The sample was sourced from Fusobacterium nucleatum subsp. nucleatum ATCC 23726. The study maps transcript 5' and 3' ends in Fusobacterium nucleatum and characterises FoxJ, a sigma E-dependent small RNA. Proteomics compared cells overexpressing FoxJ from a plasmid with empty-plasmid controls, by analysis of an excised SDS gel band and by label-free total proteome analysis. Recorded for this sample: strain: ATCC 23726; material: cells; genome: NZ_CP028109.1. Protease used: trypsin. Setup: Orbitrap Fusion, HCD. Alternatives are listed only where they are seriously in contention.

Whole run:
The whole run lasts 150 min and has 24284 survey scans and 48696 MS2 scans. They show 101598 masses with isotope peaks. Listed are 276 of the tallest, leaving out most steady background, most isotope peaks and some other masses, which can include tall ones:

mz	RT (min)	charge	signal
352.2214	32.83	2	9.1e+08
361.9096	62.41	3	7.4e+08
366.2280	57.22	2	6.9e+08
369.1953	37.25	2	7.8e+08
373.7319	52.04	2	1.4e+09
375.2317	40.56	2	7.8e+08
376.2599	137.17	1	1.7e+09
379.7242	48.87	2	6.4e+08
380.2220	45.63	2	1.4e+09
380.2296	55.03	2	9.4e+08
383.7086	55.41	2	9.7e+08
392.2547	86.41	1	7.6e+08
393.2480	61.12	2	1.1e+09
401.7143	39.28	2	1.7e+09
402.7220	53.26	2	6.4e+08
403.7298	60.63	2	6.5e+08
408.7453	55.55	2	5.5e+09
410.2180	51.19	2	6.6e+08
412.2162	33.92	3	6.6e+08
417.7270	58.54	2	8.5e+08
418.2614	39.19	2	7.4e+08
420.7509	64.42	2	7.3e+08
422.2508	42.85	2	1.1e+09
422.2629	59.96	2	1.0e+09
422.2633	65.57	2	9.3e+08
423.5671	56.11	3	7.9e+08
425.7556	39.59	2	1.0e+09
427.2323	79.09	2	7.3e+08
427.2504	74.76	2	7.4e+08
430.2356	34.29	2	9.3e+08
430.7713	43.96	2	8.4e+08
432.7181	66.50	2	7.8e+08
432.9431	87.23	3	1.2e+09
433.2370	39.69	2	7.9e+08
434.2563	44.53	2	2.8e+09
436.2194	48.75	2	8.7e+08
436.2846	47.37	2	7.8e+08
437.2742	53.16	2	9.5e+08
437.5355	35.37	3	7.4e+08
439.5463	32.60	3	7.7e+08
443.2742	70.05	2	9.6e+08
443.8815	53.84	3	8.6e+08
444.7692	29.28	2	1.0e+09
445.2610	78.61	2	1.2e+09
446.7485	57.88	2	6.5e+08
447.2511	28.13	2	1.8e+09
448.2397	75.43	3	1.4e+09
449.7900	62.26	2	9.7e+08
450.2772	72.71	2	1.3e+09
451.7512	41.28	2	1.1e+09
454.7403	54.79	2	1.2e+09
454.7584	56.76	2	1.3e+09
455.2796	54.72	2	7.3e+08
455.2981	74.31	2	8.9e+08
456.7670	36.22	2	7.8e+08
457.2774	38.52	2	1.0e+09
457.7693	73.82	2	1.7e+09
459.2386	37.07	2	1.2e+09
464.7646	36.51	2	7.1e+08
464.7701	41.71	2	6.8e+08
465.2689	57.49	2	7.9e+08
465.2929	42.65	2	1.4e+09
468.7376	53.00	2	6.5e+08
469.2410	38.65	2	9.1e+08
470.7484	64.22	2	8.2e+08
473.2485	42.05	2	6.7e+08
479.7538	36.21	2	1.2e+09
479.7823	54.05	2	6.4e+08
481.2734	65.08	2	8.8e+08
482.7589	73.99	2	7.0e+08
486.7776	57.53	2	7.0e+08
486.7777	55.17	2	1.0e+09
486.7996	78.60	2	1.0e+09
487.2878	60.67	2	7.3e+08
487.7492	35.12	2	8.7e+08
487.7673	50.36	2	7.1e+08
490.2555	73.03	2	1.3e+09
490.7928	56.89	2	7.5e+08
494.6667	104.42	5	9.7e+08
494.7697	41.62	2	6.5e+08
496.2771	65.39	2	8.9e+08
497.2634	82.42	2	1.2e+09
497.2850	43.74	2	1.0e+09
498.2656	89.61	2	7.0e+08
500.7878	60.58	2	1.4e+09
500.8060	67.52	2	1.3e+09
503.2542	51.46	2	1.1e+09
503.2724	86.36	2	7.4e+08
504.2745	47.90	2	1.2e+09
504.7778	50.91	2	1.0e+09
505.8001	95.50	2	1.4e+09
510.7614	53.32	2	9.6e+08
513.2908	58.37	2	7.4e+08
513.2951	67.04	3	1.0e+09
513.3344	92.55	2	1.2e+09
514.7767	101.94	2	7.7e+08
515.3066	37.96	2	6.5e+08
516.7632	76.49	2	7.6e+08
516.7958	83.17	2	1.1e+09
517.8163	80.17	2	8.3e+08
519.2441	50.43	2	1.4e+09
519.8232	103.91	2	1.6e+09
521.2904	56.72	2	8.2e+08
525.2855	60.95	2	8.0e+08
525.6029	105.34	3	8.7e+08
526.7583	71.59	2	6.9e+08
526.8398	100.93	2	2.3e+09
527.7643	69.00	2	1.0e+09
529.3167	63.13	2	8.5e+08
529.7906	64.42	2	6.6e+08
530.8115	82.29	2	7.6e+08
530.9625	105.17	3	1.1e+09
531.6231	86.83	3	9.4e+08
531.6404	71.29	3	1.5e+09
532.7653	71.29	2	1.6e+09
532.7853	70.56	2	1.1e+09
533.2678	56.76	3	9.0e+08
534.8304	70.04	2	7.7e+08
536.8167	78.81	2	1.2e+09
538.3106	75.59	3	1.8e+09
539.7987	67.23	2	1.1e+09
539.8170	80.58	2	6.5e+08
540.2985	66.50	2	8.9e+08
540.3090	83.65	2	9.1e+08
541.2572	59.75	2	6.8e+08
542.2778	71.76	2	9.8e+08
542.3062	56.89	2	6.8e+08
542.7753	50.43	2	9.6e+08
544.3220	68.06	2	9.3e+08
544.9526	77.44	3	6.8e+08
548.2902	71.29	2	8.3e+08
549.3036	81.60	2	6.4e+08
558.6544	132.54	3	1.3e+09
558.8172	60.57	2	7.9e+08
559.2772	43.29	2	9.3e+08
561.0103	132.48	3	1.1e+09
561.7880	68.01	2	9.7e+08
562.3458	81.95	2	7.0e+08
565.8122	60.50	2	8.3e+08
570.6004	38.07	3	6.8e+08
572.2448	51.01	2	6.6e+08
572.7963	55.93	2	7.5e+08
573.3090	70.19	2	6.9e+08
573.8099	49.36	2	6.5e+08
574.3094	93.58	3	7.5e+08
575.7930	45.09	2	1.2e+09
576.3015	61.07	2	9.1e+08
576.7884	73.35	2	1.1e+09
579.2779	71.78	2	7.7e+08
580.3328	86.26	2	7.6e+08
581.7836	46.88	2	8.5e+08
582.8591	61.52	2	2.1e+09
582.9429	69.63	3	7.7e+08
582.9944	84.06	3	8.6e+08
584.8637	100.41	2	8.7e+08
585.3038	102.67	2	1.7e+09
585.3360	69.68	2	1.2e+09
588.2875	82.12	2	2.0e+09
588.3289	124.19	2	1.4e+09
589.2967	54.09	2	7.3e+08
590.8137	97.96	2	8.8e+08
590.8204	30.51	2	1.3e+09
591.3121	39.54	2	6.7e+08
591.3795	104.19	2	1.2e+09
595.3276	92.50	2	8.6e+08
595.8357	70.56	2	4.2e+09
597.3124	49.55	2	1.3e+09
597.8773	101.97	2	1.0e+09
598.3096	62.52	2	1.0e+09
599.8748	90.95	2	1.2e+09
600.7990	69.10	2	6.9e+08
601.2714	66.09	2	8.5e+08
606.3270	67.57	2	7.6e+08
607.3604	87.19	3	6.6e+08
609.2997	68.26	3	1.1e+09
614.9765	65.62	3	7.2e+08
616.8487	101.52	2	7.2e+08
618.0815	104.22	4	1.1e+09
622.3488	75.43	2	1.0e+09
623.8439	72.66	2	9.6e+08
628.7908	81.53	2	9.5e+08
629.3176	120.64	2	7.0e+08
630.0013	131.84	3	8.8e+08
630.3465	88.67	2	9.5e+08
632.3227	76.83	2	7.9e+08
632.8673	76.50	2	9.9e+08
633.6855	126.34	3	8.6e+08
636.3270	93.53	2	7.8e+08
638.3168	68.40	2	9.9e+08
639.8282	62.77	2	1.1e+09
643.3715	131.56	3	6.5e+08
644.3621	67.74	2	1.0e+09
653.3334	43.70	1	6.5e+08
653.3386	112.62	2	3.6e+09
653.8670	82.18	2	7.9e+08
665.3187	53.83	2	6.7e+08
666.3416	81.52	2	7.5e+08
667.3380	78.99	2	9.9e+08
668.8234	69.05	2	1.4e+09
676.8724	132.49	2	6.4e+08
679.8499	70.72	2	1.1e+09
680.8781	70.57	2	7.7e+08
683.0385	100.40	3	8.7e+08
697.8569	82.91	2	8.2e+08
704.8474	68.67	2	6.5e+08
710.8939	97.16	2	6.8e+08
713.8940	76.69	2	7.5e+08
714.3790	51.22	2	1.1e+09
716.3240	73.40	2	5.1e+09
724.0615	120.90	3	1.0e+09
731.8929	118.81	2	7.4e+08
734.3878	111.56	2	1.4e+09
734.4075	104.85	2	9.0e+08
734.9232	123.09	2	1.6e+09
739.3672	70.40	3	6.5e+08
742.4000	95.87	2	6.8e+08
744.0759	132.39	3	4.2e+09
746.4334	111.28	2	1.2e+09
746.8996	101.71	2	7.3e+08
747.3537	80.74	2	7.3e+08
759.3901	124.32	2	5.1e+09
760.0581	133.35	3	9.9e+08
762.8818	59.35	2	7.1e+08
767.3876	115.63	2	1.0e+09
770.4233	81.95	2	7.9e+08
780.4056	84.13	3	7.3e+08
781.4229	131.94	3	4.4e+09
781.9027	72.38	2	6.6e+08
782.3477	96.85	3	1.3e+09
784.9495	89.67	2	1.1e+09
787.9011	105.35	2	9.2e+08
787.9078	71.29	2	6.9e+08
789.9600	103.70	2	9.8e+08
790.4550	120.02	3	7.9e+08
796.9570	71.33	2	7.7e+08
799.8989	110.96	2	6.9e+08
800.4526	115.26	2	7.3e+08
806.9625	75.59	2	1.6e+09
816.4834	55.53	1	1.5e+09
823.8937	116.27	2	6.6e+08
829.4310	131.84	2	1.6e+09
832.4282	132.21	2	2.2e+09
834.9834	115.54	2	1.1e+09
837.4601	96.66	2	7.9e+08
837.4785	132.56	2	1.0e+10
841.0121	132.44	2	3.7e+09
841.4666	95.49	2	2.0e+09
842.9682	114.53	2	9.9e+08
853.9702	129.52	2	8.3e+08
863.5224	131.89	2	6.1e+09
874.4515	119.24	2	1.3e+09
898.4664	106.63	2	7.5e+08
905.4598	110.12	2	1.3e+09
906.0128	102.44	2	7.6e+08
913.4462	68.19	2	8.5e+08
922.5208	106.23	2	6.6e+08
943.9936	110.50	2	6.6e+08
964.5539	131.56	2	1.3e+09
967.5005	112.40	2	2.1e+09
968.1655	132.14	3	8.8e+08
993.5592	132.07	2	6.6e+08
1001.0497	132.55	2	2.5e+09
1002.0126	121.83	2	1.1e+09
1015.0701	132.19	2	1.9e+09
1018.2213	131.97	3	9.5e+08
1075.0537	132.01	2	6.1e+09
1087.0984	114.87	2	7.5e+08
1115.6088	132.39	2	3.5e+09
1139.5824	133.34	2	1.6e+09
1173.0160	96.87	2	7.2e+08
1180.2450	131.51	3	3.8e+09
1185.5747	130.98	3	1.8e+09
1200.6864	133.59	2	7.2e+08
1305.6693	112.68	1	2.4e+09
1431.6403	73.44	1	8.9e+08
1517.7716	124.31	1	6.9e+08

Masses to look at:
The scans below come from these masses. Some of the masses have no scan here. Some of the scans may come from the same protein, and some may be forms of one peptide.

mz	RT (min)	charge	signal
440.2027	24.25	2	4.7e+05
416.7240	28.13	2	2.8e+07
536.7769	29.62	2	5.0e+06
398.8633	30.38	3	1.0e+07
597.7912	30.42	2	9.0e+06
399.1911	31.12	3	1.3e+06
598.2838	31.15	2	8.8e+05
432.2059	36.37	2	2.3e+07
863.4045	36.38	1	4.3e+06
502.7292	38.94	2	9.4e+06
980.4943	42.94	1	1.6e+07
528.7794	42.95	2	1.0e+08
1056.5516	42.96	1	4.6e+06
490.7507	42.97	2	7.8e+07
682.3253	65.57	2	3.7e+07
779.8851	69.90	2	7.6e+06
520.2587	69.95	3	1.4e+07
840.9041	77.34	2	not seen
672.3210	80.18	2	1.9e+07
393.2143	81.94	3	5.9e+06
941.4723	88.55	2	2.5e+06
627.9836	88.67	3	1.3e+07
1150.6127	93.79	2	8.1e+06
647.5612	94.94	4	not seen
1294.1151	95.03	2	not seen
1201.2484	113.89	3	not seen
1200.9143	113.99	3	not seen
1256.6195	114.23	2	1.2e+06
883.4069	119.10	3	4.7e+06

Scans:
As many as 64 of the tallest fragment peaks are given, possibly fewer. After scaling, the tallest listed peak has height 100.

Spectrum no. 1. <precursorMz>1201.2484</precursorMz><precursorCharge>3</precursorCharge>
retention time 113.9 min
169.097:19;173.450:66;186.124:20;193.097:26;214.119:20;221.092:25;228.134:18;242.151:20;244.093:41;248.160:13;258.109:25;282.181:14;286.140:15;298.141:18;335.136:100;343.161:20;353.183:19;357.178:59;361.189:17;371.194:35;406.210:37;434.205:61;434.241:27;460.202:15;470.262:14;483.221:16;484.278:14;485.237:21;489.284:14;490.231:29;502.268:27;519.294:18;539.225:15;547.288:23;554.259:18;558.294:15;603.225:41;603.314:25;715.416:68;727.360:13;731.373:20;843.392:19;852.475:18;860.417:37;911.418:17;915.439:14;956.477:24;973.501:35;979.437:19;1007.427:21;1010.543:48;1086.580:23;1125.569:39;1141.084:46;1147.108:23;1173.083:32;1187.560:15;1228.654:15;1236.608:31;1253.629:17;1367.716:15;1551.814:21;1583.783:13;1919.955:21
First choice: GYNVLQPM(ox)GWDSFGLPAENAAIQN(deam)GTHPAIWTK with an M+1 precursor
Assignment confidence: 0.90
Source protein: Leucine--tRNA ligase (leuS, Q8RIQ3)
Peaks accounted for: 193.097 a2, 221.092 b2, 248.160 y2, 282.181 int LPA, 298.141 int PAE, 335.136 b3, 357.178 int IQN(deam), 406.210 a4, 434.205 b4, 434.241 y3, 483.221 int PAENA, 519.294 a5, 547.288 b5, 554.259 int PAENAA, 603.225 int PM(ox)GWD, 715.416 y6, 852.475 y7, 1010.543 y9, 1125.569 y10, 1236.608 y11-NH3, 1253.629 y11, 1919.955 y18

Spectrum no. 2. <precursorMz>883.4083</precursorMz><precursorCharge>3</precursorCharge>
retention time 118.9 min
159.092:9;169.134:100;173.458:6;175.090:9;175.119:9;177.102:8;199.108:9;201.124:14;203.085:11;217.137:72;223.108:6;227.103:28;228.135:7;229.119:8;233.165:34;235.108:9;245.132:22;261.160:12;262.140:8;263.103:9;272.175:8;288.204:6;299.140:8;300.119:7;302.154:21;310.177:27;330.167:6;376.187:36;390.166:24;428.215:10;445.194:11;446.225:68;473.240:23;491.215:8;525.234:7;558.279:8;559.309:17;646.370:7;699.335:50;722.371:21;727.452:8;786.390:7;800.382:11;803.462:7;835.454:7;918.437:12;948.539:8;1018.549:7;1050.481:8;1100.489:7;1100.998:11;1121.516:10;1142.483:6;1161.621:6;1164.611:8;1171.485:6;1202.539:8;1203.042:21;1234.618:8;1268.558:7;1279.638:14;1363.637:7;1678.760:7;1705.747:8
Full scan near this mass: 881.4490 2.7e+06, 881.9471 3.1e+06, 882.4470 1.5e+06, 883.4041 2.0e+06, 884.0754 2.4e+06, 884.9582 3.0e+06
First choice: LMGFSYDWEREIASYTPEYYK
Assignment confidence: 0.99
Source protein: Leucine--tRNA ligase (leuS, Q8RIQ3)
Peaks accounted for: 159.092 Imm-W, 217.137 a2, 245.132 b2, 302.154 b3, 310.177 y2, 390.166 int PEY, 473.240 y3, 491.215 int YTPE, 699.335 y5, 800.382 y6, 1050.481 y8, 1100.489 y17^2, 1100.998 y17^2 M+1, 1121.516 y9, 1202.539 y19^2, 1203.042 y19^2 M+1, 1363.637 y11

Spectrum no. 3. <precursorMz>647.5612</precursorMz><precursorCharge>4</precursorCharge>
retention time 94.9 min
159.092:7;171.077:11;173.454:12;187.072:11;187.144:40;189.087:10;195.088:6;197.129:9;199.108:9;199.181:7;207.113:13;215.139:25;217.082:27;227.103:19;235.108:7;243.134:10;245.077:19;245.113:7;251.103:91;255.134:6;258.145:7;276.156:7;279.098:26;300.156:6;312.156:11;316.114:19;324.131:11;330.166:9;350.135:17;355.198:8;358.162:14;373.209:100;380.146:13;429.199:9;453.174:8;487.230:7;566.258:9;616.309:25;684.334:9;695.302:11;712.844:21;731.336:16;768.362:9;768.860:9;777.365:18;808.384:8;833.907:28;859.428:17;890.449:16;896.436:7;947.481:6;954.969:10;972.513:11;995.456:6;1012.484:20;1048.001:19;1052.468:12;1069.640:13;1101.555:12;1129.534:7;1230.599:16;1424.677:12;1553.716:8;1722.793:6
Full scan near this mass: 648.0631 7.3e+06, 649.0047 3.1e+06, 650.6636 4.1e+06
First choice: ITDYADELLEGHEEIKDGWPEK
Assignment confidence: 0.99
Source protein: Leucine--tRNA ligase (leuS, Q8RIQ3)
Peaks accounted for: 159.092 Imm-W, 187.072 int AD, 187.144 a2, 189.087 int TD-CO, 195.088 int GH, 197.129 b2-H2O, 199.108 int PE-CO, 207.113 int YA-CO, 215.139 b2, 217.082 int TD, 227.103 int PE, 235.108 int YA, 243.134 int EL, 245.077 int DE, 251.103 int DY-CO, 258.145 y2-H2O, 276.156 y2, 279.098 int DY, 300.156 int LEG, 312.156 b3-H2O, 316.114 int ADE, 324.131 int EGH, 330.166 b3, 350.135 int DYA, 355.198 y3-H2O, 358.162 int DEL, 373.209 y3, 380.146 int TDY, 429.199 int ADEL, 453.174 int EGHE, 487.230 int KDGW, 616.309 y5, 684.334 y11^2, 712.844 y12^2, 731.336 y6, 768.362 y13-H2O^2, 768.860 y13-H2O^2 M+1, 777.365 y13^2, 833.907 y14^2, 859.428 y7, 890.449 y15^2, 954.969 y16^2, 972.513 y8, 1012.484 y17^2, 1048.001 y18^2, 1101.555 y9, 1129.534 y19^2, 1230.599 y10, 1424.677 y12, 1553.716 y13

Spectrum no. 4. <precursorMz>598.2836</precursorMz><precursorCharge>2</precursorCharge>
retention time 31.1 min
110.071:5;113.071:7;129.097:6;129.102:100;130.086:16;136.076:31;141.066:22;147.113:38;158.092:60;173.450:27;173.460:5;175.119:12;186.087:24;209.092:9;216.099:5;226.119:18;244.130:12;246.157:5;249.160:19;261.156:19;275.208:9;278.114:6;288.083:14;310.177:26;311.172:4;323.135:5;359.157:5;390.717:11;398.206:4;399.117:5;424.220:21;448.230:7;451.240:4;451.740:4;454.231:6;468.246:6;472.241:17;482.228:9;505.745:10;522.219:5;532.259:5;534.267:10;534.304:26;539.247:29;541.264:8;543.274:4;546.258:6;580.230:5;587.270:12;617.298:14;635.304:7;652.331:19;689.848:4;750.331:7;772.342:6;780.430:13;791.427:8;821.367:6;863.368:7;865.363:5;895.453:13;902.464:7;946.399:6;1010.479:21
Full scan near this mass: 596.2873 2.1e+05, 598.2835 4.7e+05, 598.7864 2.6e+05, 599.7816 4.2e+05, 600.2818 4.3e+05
First choice: NAN(deam)DKIDYNK
Assignment confidence: 0.99
Source protein: a variant or close relative of Leucine--tRNA ligase (leuS, Q8RIQ3)
Peaks accounted for: 129.102 y1-H2O, 130.086 y1-NH3, 136.076 Imm-Y, 147.113 y1, 158.092 a2, 186.087 b2, 244.130 y2-NH3, 261.156 y2, 278.114 int YN, 359.157 int N(deam)DK, 390.717 y6^2, 399.117 b4-NH3, 424.220 y3, 448.230 y7^2, 472.241 int N(deam)DKI, 505.745 y8^2, 522.219 y4-NH3, 532.259 y9-H2O^2, 539.247 y4, 541.264 y9^2, 635.304 y5-NH3, 652.331 y5, 772.342 b7, 780.430 y6, 895.453 y7, 1010.479 y8

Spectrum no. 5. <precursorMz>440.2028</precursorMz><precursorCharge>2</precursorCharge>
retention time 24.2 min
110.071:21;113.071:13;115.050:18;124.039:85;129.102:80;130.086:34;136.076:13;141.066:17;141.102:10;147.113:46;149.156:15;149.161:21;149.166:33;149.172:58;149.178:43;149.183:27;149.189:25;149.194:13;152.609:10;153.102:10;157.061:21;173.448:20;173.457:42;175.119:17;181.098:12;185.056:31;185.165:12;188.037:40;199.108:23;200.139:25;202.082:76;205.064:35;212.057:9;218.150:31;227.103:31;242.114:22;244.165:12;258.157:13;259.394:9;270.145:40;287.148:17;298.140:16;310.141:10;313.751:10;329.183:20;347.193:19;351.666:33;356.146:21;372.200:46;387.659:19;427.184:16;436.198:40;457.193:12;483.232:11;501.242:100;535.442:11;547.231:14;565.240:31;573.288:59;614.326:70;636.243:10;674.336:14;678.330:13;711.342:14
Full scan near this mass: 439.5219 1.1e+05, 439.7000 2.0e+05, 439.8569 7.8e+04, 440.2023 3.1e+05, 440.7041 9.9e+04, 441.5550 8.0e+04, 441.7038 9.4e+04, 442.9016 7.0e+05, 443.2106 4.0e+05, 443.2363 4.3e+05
First choice: SNIENM(ox)R
Assignment confidence: 0.85
Runners-up: GM(ox)TPEEAK with an M+1 precursor - 0.10
Another sequence also explains some of the peaks.
Source protein: Leucine--tRNA ligase (leuS, Q8RIQ3)
Peaks accounted for (best match): 175.119 y1, 185.056 b2-NH3, 202.082 b2, 258.157 y2-CH4SO, 298.140 b3-NH3, 372.200 y3-CH4SO, 427.184 b4-NH3, 436.198 y3, 501.242 y4-CH4SO, 547.231 y4-H2O, 565.240 y4, 614.326 y5-CH4SO, 678.330 y5

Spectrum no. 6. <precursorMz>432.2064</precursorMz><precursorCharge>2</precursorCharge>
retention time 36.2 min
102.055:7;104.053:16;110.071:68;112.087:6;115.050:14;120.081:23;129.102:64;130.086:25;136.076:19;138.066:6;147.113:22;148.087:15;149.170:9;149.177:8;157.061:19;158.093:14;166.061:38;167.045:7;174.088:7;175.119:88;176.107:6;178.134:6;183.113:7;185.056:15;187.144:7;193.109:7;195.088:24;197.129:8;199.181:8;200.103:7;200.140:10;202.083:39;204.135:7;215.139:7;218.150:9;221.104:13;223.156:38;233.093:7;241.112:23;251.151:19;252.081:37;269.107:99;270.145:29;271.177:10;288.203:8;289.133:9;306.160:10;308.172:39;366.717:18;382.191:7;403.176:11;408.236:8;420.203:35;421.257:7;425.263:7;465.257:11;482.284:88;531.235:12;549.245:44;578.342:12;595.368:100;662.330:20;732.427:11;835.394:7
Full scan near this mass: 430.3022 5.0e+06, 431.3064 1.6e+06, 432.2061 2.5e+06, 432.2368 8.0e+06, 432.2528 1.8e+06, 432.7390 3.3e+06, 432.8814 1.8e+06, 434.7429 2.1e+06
Relative to scan 5, the neutral mass is about 15.99 Da lighter. The peaks in common include that scan's b2 and y1. Shifted by that mass: scan 5's y3 to 420.203, y4 to 549.245, y5 to 662.330.
First choice: SNIENMR
Assignment confidence: 0.99
Source protein: Leucine--tRNA ligase (leuS, Q8RIQ3)
Peaks accounted for: 102.055 Imm-E, 104.053 Imm-M, 112.087 Imm-R-NH3, 158.093 y1-NH3, 174.088 a2, 175.119 y1, 185.056 b2-NH3, 202.083 b2, 289.133 y2-NH3, 306.160 y2, 403.176 y3-NH3, 420.203 y3, 531.235 y4-H2O, 549.245 y4, 662.330 y5
Probably mixed in: MHIGHLR (2+), giving 269.107 b2, 288.203 y2, 382.191 b3, 425.263 y3, 482.284 y4, 595.368 y5, 732.427 y6

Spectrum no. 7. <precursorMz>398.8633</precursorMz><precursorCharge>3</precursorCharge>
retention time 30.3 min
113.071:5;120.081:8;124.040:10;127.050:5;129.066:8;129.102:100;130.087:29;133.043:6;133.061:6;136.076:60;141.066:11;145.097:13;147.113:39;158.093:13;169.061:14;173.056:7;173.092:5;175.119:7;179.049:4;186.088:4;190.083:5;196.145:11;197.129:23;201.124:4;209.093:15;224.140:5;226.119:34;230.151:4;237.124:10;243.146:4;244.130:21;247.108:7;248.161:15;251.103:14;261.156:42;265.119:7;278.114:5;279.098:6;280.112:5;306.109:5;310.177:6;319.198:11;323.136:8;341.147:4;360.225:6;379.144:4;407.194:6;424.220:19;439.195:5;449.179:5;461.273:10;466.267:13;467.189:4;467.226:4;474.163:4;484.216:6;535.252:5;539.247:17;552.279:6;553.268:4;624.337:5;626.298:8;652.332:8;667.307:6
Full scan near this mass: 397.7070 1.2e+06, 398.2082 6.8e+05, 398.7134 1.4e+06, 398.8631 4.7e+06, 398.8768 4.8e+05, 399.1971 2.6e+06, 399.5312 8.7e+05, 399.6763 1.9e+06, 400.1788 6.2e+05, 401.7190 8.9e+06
Relative to scan 4, the neutral mass is about 0.98 Da lighter. Shared peaks include scan 4's b2, y1, y2, y3, y4 and y5.
First choice: NANDKIDYNK
Assignment confidence: 0.99
Source protein: a variant or close relative of Leucine--tRNA ligase (leuS, Q8RIQ3)
Peaks accounted for: 129.102 y1-H2O, 130.087 y1-NH3, 136.076 Imm-Y, 147.113 y1, 158.093 a2, 169.061 b2-NH3, 186.088 b2, 243.146 y2-H2O, 244.130 y2-NH3, 261.156 y2, 407.194 y3-NH3, 424.220 y3, 539.247 y4, 652.332 y5

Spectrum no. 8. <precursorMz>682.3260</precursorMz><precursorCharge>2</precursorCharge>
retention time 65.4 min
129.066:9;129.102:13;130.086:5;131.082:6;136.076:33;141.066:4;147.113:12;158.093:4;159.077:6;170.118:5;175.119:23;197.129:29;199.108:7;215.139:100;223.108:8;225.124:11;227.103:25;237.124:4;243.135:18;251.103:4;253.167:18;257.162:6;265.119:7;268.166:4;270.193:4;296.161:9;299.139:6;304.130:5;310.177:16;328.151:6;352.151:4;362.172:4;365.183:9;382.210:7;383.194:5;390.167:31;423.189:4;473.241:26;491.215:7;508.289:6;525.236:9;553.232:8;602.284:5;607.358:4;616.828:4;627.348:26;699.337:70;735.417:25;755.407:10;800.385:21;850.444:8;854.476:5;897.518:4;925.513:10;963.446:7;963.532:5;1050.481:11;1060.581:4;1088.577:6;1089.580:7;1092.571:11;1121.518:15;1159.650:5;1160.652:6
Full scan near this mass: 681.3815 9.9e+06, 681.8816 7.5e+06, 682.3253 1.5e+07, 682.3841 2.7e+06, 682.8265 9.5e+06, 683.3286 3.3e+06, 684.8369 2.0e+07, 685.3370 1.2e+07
Compared with scan 2, this peptide measures about 1284.57 Da lighter. Recurring here: scan 2's y2, y3, y5, y6, y8 and y9.
First choice: EIASYTPEYYK
Assignment confidence: 0.99
Source protein: Leucine--tRNA ligase (leuS, Q8RIQ3)
Peaks accounted for: 129.102 y1-H2O, 130.086 y1-NH3, 131.082 int AS-CO, 136.076 Imm-Y, 141.066 int AS-H2O, 147.113 y1, 159.077 int AS, 199.108 int TP, 215.139 a2, 223.108 int SY-CO, 225.124 b2-H2O, 227.103 int PE, 237.124 int YT-CO, 243.135 b2, 251.103 int SY, 265.119 int YT, 296.161 b3-H2O, 310.177 y2, 328.151 int TPE, 352.151 int SYT, 362.172 int YTP, 383.194 b4-H2O, 390.167 int PEY, 423.189 int ASYT, 473.241 y3, 491.215 int YTPE, 553.232 int PEYY, 602.284 y4, 699.337 y5, 800.385 y6, 963.446 y7, 1050.481 y8, 1121.518 y9
Probably mixed in: LRELDQVAYVR (2+), giving 175.119 y1, 270.193 b2, 508.289 y4, 607.358 y5, 627.348 b5, 735.417 y6, 755.407 b6, 850.444 y7, 854.476 b7, 925.513 b8, 963.532 y8, 1088.577 b9, 1092.571 y9

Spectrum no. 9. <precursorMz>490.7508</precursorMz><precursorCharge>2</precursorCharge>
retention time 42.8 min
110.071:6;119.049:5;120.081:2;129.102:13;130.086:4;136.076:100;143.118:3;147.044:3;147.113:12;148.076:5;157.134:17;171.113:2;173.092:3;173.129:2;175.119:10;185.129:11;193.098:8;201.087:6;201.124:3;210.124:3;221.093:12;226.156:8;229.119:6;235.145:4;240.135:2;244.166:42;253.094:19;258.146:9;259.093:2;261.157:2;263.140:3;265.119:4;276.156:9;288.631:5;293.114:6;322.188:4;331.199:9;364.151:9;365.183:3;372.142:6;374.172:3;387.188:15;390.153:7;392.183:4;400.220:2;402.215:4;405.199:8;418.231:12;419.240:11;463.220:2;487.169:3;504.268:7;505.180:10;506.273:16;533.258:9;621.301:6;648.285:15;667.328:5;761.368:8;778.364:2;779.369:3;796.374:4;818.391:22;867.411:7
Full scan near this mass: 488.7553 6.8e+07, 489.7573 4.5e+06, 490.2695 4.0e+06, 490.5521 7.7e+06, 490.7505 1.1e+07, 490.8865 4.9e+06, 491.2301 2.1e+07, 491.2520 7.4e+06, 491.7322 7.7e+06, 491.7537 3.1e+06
First choice: IAEYVEEK
Assignment confidence: 0.99
Source protein: Leucine--tRNA ligase (leuS, Q8RIQ3)
Peaks accounted for: 129.102 y1-H2O, 130.086 y1-NH3, 136.076 Imm-Y, 147.113 y1, 157.134 a2, 185.129 b2, 258.146 y2-H2O, 276.156 y2, 364.151 int AEY, 374.172 int EYV-H2O, 387.188 y3-H2O, 392.183 int EYV, 405.199 y3, 463.220 int AEYV, 504.268 y4, 667.328 y5, 778.364 y6-H2O, 796.374 y6, 867.411 y7

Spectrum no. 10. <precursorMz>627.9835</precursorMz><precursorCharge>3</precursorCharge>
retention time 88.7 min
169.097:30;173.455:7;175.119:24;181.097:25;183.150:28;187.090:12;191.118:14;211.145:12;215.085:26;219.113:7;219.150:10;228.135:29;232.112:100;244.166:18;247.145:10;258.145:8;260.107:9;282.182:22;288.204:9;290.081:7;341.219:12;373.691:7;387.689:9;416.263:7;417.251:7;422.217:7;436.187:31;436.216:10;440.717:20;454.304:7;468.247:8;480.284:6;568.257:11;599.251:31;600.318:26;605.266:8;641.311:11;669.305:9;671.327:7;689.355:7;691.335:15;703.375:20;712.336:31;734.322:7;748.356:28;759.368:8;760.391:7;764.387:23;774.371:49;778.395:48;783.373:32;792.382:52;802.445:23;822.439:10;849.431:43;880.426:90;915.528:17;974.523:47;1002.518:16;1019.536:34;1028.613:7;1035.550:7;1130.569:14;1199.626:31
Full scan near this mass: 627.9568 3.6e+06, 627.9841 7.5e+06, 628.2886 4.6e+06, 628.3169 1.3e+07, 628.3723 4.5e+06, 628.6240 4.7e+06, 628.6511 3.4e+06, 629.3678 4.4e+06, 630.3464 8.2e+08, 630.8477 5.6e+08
First choice: QRYWGTPIPALYC(cam)EK
Assignment confidence: 0.99
Source protein: Leucine--tRNA ligase (leuS, Q8RIQ3)
Peaks accounted for: 258.145 y2-H2O, 282.182 int IPA, 387.689 b6-H2O^2, 436.187 y3, 436.216 b7-H2O^2, 440.717 y7^2, 599.251 y4, 691.335 b5, 712.336 y5, 734.322 int PALYC(cam)E, 764.387 a6, 774.371 b6-H2O, 783.373 y6, 792.382 b6, 880.426 y7, 974.523 a8, 1002.518 b8

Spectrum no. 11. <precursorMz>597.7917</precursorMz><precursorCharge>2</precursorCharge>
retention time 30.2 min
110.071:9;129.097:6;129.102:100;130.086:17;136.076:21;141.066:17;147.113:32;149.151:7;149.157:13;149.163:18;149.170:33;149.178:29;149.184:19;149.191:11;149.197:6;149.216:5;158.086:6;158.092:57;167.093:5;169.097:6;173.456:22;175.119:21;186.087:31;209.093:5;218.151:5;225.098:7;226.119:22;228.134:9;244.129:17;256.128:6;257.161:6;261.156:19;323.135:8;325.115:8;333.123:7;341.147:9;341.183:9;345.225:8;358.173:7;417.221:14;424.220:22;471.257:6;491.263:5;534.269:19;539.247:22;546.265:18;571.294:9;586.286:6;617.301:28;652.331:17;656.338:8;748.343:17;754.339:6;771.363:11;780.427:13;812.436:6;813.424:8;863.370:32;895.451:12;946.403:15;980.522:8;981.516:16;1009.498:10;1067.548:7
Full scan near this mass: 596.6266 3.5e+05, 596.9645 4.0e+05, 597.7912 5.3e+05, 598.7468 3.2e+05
The same neutral mass as scan 7, in a different charge state and at about the same time. Recurring here: scan 7's b2, y1, y2, y3, y4 and y5.
First choice: NANDKIDYNK
Assignment confidence: 0.99
Source protein: a variant or close relative of Leucine--tRNA ligase (leuS, Q8RIQ3)
Peaks accounted for: 129.102 y1-H2O, 130.086 y1-NH3, 136.076 Imm-Y, 147.113 y1, 158.092 a2, 186.087 b2, 244.129 y2-NH3, 261.156 y2, 358.173 int NDK, 424.220 y3, 471.257 int NDKI, 539.247 y4, 652.331 y5, 656.338 b6, 754.339 b7-NH3, 771.363 b7, 780.427 y6, 895.451 y7, 1009.498 y8
Probably mixed in: NAM(ox)DMAENQR (2+), giving 175.119 y1, 333.123 b3, 417.221 y3, 546.265 y4, 617.301 y5, 748.343 y6, 863.370 y7

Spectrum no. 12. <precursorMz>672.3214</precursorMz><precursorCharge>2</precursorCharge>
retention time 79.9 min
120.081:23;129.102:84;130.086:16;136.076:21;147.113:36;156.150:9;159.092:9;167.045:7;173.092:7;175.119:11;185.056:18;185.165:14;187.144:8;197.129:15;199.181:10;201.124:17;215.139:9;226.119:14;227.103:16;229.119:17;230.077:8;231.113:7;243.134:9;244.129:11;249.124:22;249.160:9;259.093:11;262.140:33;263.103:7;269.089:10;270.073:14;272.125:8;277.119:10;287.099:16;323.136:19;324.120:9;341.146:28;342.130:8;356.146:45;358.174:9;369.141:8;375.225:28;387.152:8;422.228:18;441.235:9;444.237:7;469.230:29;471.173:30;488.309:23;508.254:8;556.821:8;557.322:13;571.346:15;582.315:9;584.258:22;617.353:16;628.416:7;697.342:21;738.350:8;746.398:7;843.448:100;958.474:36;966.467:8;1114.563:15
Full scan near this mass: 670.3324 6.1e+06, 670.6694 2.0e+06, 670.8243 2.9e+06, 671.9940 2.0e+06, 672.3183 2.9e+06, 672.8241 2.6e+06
First choice: NN(deam)GVDPEEILDK
Assignment confidence: 0.95
Source protein: a variant or close relative of Leucine--tRNA ligase (leuS, Q8RIQ3)
Peaks accounted for: 129.102 y1-H2O, 130.086 y1-NH3, 147.113 y1, 230.077 b2, 244.129 y2-H2O, 262.140 y2, 269.089 b3-H2O, 270.073 b3-NH3, 272.125 int N(deam)GV, 287.099 b3, 324.120 int DPE-H2O, 342.130 int DPE, 356.146 int PEE, 369.141 b4-NH3, 375.225 y3, 387.152 int N(deam)GVD, 422.228 y7^2, 469.230 int PEEI, 471.173 int DPEE, 488.309 y4, 582.315 int PEEIL, 617.353 y5, 697.342 int PEEILD, 746.398 y6, 843.448 y7, 958.474 y8, 1114.563 y10

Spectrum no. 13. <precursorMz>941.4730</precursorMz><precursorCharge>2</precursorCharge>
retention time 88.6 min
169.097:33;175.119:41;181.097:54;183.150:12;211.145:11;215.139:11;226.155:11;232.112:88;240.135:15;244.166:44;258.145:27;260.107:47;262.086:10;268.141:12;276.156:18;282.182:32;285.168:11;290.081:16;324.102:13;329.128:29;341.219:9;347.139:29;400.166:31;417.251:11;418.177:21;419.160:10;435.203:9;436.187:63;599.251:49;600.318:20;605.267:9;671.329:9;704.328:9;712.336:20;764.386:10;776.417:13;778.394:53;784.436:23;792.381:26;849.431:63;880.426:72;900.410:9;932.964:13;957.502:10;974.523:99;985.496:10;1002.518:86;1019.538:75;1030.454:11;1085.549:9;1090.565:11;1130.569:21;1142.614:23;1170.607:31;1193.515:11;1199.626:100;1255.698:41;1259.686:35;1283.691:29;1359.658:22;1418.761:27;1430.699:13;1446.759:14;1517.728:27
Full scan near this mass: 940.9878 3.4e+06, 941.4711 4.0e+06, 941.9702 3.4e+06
The same neutral mass as scan 10, in a different charge state and at about the same time. Shared peaks include scan 10's b6, b8, y3, y4, y5 and y7.
First choice: QRYWGTPIPALYC(cam)EK
Assignment confidence: 0.99
Source protein: Leucine--tRNA ligase (leuS, Q8RIQ3)
Peaks accounted for: 258.145 y2-H2O, 268.141 b2-NH3, 276.156 y2, 282.182 int IPA, 285.168 b2, 418.177 y3-H2O, 419.160 y3-NH3, 436.187 y3, 599.251 y4, 712.336 y5, 764.386 a6, 792.381 b6, 880.426 y7, 932.964 parent-NH3^2, 974.523 a8, 985.496 b8-NH3, 1002.518 b8, 1090.565 y9, 1142.614 a10, 1170.607 b10, 1255.698 a11, 1283.691 b11, 1418.761 a12, 1446.759 b12

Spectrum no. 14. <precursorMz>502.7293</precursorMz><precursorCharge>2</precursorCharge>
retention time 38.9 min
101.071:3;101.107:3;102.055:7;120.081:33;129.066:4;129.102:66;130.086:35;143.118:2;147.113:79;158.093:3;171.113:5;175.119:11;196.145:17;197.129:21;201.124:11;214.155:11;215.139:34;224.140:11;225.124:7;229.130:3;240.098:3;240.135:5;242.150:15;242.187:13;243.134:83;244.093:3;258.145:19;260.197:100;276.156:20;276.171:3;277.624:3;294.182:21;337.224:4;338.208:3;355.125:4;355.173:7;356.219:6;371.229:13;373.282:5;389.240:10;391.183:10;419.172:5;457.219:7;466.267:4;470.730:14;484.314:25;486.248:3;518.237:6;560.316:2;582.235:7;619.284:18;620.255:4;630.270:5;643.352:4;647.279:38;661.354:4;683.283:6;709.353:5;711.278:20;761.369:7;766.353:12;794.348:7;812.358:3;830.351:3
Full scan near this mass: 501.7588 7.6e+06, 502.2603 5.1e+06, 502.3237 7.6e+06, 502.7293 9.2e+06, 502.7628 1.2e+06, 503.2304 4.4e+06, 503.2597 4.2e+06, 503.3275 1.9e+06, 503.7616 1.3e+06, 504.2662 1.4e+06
First choice: M(ox)RDYEFK
Assignment confidence: 0.98
Source protein: Leucine--tRNA ligase (leuS, Q8RIQ3)
Peaks accounted for: 101.107 Imm-K, 102.055 Imm-E, 120.081 Imm-F, 129.102 y1-H2O, 130.086 y1-NH3, 147.113 y1, 276.171 y2-H2O, 294.182 y2, 355.173 b3-CH4SO, 419.172 b3, 470.730 parent-CH4SO^2, 518.237 b4-CH4SO, 582.235 b4, 647.279 b5-CH4SO, 683.283 a5, 711.278 b5, 794.348 b6-CH4SO

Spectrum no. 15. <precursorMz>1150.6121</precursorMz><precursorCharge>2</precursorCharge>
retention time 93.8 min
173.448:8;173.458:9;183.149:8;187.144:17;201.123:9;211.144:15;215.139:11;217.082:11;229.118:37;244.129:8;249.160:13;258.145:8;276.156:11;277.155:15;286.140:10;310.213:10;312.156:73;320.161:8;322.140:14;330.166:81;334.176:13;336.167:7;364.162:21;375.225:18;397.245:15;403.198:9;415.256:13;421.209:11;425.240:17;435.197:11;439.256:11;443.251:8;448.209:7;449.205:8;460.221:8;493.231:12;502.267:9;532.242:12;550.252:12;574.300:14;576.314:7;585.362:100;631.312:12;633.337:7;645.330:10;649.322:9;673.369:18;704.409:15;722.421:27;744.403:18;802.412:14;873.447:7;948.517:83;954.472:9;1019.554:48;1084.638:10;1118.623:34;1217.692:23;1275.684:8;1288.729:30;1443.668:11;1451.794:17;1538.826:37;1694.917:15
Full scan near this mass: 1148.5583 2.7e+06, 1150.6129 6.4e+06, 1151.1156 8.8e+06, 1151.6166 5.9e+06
First choice: IDTIYGVSYAVVAPEHPIVEK
Assignment confidence: 0.99
Source protein: Leucine--tRNA ligase (leuS, Q8RIQ3)
Peaks accounted for: 183.149 int PI-CO, 187.144 int TI-CO, 201.123 a2, 211.144 int PI, 215.139 int TI, 217.082 int DT, 229.118 b2, 244.129 int GVS, 249.160 int IY-CO, 258.145 y2-H2O, 276.156 y2, 277.155 int IY, 310.213 int PIV, 312.156 b3-H2O, 320.161 int YGV, 322.140 int SYA, 330.166 b3, 334.176 int IYG, 364.162 int PEH, 375.225 y3, 415.256 a4, 421.209 int VSYA, 425.240 b4-H2O, 435.197 int APEH, 439.256 int PIVE, 443.251 b4, 493.231 int DTIY, 574.300 int PEHPI, 585.362 y5, 645.330 b6-H2O, 673.369 int PEHPIV, 704.409 y6-H2O, 722.421 y6, 948.517 y8, 1019.554 y9, 1118.623 y10, 1217.692 y11, 1288.729 y12, 1451.794 y13, 1538.826 y14, 1694.917 y16

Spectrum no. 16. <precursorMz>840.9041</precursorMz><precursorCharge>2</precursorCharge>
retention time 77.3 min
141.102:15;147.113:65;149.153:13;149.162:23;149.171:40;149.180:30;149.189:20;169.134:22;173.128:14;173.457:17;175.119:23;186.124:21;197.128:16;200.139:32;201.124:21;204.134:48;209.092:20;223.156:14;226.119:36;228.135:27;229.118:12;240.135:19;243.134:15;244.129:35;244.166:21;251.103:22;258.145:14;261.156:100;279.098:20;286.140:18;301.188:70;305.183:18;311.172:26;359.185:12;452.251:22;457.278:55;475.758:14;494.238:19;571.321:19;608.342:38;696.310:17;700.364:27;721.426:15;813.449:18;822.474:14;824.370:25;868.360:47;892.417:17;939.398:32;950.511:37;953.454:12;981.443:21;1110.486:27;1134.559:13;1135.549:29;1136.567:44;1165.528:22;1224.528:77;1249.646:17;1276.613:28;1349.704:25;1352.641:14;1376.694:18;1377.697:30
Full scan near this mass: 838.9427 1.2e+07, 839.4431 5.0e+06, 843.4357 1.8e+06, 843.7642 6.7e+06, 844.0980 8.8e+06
First choice: N(deam)GIDSGWHIENPVNK
Assignment confidence: 0.98
Source protein: Leucine--tRNA ligase (leuS, Q8RIQ3)
Peaks accounted for: 147.113 y1, 244.129 y2-NH3, 258.145 a3, 261.156 y2, 286.140 b3, 311.172 int NPV, 457.278 y4, 475.758 y8^2, 494.238 int HIEN, 571.321 y5, 700.364 y6, 813.449 y7, 868.360 b8, 950.511 y8, 953.454 a9, 981.443 b9, 1110.486 b10, 1224.528 b11

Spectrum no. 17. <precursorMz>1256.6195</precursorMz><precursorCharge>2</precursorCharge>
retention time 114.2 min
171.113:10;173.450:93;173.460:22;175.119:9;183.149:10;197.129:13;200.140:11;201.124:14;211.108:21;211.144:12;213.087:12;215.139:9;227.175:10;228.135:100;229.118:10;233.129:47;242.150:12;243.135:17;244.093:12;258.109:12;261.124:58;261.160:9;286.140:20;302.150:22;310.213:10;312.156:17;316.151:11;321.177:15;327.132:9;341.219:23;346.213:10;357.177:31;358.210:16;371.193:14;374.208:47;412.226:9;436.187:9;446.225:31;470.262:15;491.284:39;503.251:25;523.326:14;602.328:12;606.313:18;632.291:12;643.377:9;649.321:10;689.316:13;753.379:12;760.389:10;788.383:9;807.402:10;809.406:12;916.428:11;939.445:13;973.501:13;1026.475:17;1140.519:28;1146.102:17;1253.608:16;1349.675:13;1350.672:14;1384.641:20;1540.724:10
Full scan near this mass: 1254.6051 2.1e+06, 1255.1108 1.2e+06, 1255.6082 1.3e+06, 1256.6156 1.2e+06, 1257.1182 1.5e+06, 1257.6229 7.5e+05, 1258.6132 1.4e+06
First choice: VQLPYIEEGVMINSGEFN(deam)GLSSK
Assignment confidence: 0.99
Source protein: Leucine--tRNA ligase (leuS, Q8RIQ3)
Peaks accounted for: 200.140 a2, 211.108 b2-NH3, 228.135 b2, 286.140 int EGV, 321.177 y3, 341.219 b3, 374.208 int LPY, 491.284 y5, 503.251 int PYIE, 606.313 y6, 632.291 int PYIEE, 689.316 int PYIEEG, 753.379 y7, 939.445 y9, 1026.475 y10, 1140.519 y11, 1253.608 y12, 1384.641 y13, 1540.724 y15

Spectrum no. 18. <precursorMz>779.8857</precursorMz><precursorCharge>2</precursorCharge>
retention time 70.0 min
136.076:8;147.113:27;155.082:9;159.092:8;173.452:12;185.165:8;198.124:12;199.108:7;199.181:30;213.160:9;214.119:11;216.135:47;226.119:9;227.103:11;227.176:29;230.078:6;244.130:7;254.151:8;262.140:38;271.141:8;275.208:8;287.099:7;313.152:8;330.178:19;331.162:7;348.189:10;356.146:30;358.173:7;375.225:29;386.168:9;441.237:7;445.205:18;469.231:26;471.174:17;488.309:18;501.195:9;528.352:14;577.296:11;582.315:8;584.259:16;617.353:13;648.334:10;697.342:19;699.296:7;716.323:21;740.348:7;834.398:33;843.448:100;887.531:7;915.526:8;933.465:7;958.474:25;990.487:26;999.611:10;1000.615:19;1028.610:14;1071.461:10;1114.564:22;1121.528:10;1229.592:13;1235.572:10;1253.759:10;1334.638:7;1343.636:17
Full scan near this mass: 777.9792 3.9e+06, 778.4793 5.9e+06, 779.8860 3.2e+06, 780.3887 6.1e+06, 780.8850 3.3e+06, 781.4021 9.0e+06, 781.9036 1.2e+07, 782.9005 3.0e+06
Relative to scan 12, the neutral mass is about 215.13 Da heavier. Shared peaks include scan 12's y1, y2, y3, y4, y5, y7, y8 and y10. Shifted by that mass: scan 12's b2 to 445.205 (b4 here).
First choice: SKNN(deam)GVDPEEILDK
Assignment confidence: 0.99
Source protein: a variant or close relative of Leucine--tRNA ligase (leuS, Q8RIQ3)
Peaks accounted for: 147.113 y1, 198.124 b2-H2O, 199.108 b2-NH3, 199.181 int IL-CO, 216.135 b2, 227.103 int PE, 227.176 int IL, 230.078 int NN(deam), 244.130 y2-H2O, 262.140 y2, 287.099 int NN(deam)G, 313.152 b3-NH3, 330.178 b3, 356.146 int PEE, 358.173 int KNN(deam), 375.225 y3, 386.168 int NN(deam)GV, 445.205 b4, 469.231 int PEEI, 471.174 int DPEE, 488.309 y4, 582.315 int PEEIL, 617.353 y5, 697.342 int PEEILD, 699.296 b7-NH3, 716.323 b7, 843.448 y7, 958.474 y8, 1071.461 b10, 1114.564 y10, 1229.592 y11, 1343.636 y12

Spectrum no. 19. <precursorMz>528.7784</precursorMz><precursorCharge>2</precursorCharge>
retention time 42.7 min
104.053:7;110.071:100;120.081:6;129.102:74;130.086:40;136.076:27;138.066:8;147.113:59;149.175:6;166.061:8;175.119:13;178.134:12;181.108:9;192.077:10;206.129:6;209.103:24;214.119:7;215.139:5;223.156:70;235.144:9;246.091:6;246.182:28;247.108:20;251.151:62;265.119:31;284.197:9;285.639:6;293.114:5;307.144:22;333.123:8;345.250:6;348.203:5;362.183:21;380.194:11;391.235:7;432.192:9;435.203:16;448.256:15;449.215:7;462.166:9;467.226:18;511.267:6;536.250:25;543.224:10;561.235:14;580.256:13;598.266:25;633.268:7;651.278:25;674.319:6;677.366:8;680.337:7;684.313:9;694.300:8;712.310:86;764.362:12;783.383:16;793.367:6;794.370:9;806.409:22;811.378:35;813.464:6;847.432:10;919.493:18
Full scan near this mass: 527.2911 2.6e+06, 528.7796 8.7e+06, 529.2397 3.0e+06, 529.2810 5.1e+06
First choice: HLESMNVVK
Assignment confidence: 0.99
Source protein: a variant or close relative of Leucine--tRNA ligase (leuS, Q8RIQ3)
Peaks accounted for: 104.053 Imm-M, 110.071 Imm-H, 129.102 y1-H2O, 130.086 y1-NH3, 147.113 y1, 214.119 int NV, 223.156 a2, 246.091 int MN, 246.182 y2, 251.151 b2, 333.123 int SMN, 345.250 y3, 362.183 b3-H2O, 380.194 b3, 432.192 int SMNV, 449.215 b4-H2O, 462.166 int ESMN, 467.226 b4, 580.256 b5-H2O, 598.266 b5, 677.366 y6, 684.313 a6, 694.300 b6-H2O, 712.310 b6, 783.383 a7, 793.367 b7-H2O, 806.409 y7, 811.378 b7, 919.493 y8

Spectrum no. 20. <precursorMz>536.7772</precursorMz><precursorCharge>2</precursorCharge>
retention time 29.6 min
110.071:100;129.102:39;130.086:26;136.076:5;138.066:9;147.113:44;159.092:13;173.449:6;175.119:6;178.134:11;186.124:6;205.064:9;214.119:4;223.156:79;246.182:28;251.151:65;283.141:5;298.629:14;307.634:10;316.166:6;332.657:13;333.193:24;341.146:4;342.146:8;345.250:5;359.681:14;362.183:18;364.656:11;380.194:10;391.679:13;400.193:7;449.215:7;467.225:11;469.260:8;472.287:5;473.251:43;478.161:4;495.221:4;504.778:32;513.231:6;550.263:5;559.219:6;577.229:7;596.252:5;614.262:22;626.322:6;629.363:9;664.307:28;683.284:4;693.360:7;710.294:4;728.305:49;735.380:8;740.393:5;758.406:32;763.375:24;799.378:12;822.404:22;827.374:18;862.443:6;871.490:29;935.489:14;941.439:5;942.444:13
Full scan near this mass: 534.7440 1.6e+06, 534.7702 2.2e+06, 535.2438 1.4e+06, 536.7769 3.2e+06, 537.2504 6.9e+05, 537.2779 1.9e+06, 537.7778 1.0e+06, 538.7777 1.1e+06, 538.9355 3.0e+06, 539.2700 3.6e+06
Compared with scan 19, the neutral mass is about 16.00 Da heavier. The peaks in common include that scan's b2, b3, b4, y1, y2 and y3. Moved by the same mass: scan 19's b5 to 614.262, b6 to 728.305, b7 to 827.374, y6 to 693.360, y7 to 822.404.
First choice: HLESM(ox)NVVK
Assignment confidence: 0.99
Source protein: a variant or close relative of Leucine--tRNA ligase (leuS, Q8RIQ3)
Peaks accounted for: 110.071 Imm-H, 129.102 y1-H2O, 130.086 y1-NH3, 147.113 y1, 186.124 int NV-CO, 214.119 int NV, 223.156 a2, 246.182 y2, 251.151 b2, 298.629 b5-H2O^2, 307.634 b5^2, 345.250 y3, 362.183 b3-H2O, 364.656 b6^2, 380.194 b3, 449.215 b4-H2O, 467.225 b4, 478.161 int ESM(ox)N, 504.778 parent-CH4SO^2, 550.263 b5-CH4SO, 596.252 b5-H2O, 614.262 b5, 629.363 y6-CH4SO, 664.307 b6-CH4SO, 693.360 y6, 710.294 b6-H2O, 728.305 b6, 758.406 y7-CH4SO, 763.375 b7-CH4SO, 799.378 a7, 822.404 y7, 827.374 b7, 862.443 b8-CH4SO, 871.490 y8-CH4SO, 935.489 y8

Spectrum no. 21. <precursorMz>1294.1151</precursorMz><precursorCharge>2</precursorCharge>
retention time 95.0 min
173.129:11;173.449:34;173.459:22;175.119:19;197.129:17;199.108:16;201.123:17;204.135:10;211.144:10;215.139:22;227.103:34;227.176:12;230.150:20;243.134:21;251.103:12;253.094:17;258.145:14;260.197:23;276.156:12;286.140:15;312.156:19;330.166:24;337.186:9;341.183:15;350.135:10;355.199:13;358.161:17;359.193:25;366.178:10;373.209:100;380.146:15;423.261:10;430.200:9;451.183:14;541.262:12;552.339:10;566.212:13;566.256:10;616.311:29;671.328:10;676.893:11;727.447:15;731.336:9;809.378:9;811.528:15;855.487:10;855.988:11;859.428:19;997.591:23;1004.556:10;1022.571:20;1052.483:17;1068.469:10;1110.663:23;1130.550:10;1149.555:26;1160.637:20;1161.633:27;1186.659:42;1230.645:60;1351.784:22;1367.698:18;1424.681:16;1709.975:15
Same neutral mass as scan 3, in a different charge state and at about the same time. Shared peaks include that scan's b2, b3, y2, y3, y5, y6, y7 and y12.
First choice: ITDYADELLEGHEEIKDGWPEK
Assignment confidence: 0.90
Source protein: Leucine--tRNA ligase (leuS, Q8RIQ3)
Peaks accounted for: 197.129 b2-H2O, 215.139 b2, 258.145 y2-H2O, 276.156 y2, 312.156 b3-H2O, 330.166 b3, 350.135 int DYA, 355.199 y3-H2O, 358.161 int DEL, 373.209 y3, 380.146 int TDY, 451.183 int TDYA, 616.311 y5, 731.336 y6, 859.428 y7, 1424.681 y12

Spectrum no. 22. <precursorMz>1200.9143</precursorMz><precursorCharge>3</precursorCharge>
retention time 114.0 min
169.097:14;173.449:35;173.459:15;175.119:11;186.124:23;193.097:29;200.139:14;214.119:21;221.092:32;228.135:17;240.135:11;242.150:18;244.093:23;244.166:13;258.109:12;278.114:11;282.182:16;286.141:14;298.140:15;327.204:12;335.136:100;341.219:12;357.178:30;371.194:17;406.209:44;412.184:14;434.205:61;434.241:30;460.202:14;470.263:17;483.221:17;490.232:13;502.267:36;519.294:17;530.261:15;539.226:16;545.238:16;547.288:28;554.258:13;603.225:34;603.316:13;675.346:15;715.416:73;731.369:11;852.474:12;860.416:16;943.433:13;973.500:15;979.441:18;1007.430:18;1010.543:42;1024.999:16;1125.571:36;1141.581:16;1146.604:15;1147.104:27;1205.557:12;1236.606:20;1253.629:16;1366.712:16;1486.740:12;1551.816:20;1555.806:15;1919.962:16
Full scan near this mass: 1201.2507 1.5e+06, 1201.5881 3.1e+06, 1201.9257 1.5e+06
First choice: GYNVLQPM(ox)GWDSFGLPAENAAIQN(deam)GTHPAIWTK
Assignment confidence: 0.90
Source protein: Leucine--tRNA ligase (leuS, Q8RIQ3)
Peaks accounted for: 193.097 a2, 221.092 b2, 282.182 int LPA, 298.140 int PAE, 327.204 int NVL, 335.136 b3, 341.219 int VLQ, 357.178 int IQN(deam), 406.209 a4, 412.184 int PAEN, 434.205 b4, 434.241 y3, 483.221 int PAENA, 519.294 a5, 530.261 b5-NH3, 547.288 b5, 554.258 int PAENAA, 603.225 int PM(ox)GWD, 675.346 b6, 715.416 y6, 852.474 y7, 1010.543 y9, 1125.571 y10, 1236.606 y11-NH3, 1253.629 y11, 1366.712 y12, 1919.962 y18

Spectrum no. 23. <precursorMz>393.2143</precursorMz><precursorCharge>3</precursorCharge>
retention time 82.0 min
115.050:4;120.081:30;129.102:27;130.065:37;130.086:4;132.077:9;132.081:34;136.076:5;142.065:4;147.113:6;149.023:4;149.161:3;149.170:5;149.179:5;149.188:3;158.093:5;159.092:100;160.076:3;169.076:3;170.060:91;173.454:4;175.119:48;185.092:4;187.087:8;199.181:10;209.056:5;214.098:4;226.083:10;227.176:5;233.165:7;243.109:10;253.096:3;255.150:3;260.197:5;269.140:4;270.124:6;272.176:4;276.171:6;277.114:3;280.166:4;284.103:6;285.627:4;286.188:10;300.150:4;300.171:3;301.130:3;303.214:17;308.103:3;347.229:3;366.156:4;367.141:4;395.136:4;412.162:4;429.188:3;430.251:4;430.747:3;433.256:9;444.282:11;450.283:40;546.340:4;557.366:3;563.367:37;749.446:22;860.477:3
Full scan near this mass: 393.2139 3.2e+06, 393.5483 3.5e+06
First choice: WNQWLFKR
Assignment confidence: 0.99
Source protein: Leucine--tRNA ligase (leuS, Q8RIQ3)
Peaks accounted for: 120.081 Imm-F, 158.093 y1-NH3, 159.092 Imm-W, 175.119 y1, 243.109 int NQ, 272.176 int WL-CO, 276.171 int FK, 284.103 b2-NH3, 286.188 y2-NH3, 300.171 int WL, 301.130 b2, 303.214 y2, 412.162 b3-NH3, 429.188 b3, 430.747 y6-NH3^2, 433.256 y3-NH3, 450.283 y3, 546.340 y4-NH3, 563.367 y4, 749.446 y5, 860.477 y6-NH3

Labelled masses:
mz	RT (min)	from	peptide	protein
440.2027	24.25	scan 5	SNIENM(ox)R	leuS
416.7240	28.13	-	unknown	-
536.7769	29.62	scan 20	HLESM(ox)NVVK	a variant or close relative of leuS
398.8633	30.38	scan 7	NANDKIDYNK	a variant or close relative of leuS
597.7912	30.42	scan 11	NANDKIDYNK	a variant or close relative of leuS
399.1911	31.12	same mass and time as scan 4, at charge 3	NAN(deam)DKIDYNK	a variant or close relative of leuS
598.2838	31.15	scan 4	NAN(deam)DKIDYNK	a variant or close relative of leuS
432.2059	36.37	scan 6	SNIENMR	leuS
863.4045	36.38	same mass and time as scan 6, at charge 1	SNIENMR	leuS
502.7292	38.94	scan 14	M(ox)RDYEFK	leuS
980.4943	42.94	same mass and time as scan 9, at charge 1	IAEYVEEK	leuS
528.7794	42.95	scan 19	HLESMNVVK	a variant or close relative of leuS
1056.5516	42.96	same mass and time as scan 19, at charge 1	HLESMNVVK	a variant or close relative of leuS
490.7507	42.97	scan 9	IAEYVEEK	leuS
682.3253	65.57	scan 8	EIASYTPEYYK	leuS
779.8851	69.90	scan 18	SKNN(deam)GVDPEEILDK	a variant or close relative of leuS
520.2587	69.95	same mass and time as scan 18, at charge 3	SKNN(deam)GVDPEEILDK	a variant or close relative of leuS
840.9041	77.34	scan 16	N(deam)GIDSGWHIENPVNK	leuS
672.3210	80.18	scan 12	NN(deam)GVDPEEILDK	a variant or close relative of leuS
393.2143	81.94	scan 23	WNQWLFKR	leuS
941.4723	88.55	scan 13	QRYWGTPIPALYC(cam)EK	leuS
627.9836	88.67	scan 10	QRYWGTPIPALYC(cam)EK	leuS
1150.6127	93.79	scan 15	IDTIYGVSYAVVAPEHPIVEK	leuS
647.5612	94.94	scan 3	ITDYADELLEGHEEIKDGWPEK	leuS
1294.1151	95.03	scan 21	ITDYADELLEGHEEIKDGWPEK	leuS
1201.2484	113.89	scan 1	GYNVLQPM(ox)GWDSFGLPAENAAIQN(deam)GTHPAIWTK with an M+1 precursor	leuS
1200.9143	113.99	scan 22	GYNVLQPM(ox)GWDSFGLPAENAAIQN(deam)GTHPAIWTK	leuS
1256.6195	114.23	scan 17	VQLPYIEEGVMINSGEFN(deam)GLSSK	leuS
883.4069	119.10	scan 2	LMGFSYDWEREIASYTPEYYK	leuS

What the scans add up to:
- Scans 1, 2, 3, 4, 5, 6, 7, 8, 9, 10, 11, 12, 13, 14, 15, 16, 17, 18, 19, 20, 21, 22 and 23: 16 peptides of Leucine--tRNA ligase (leuS, Q8RIQ3) or of its close relatives.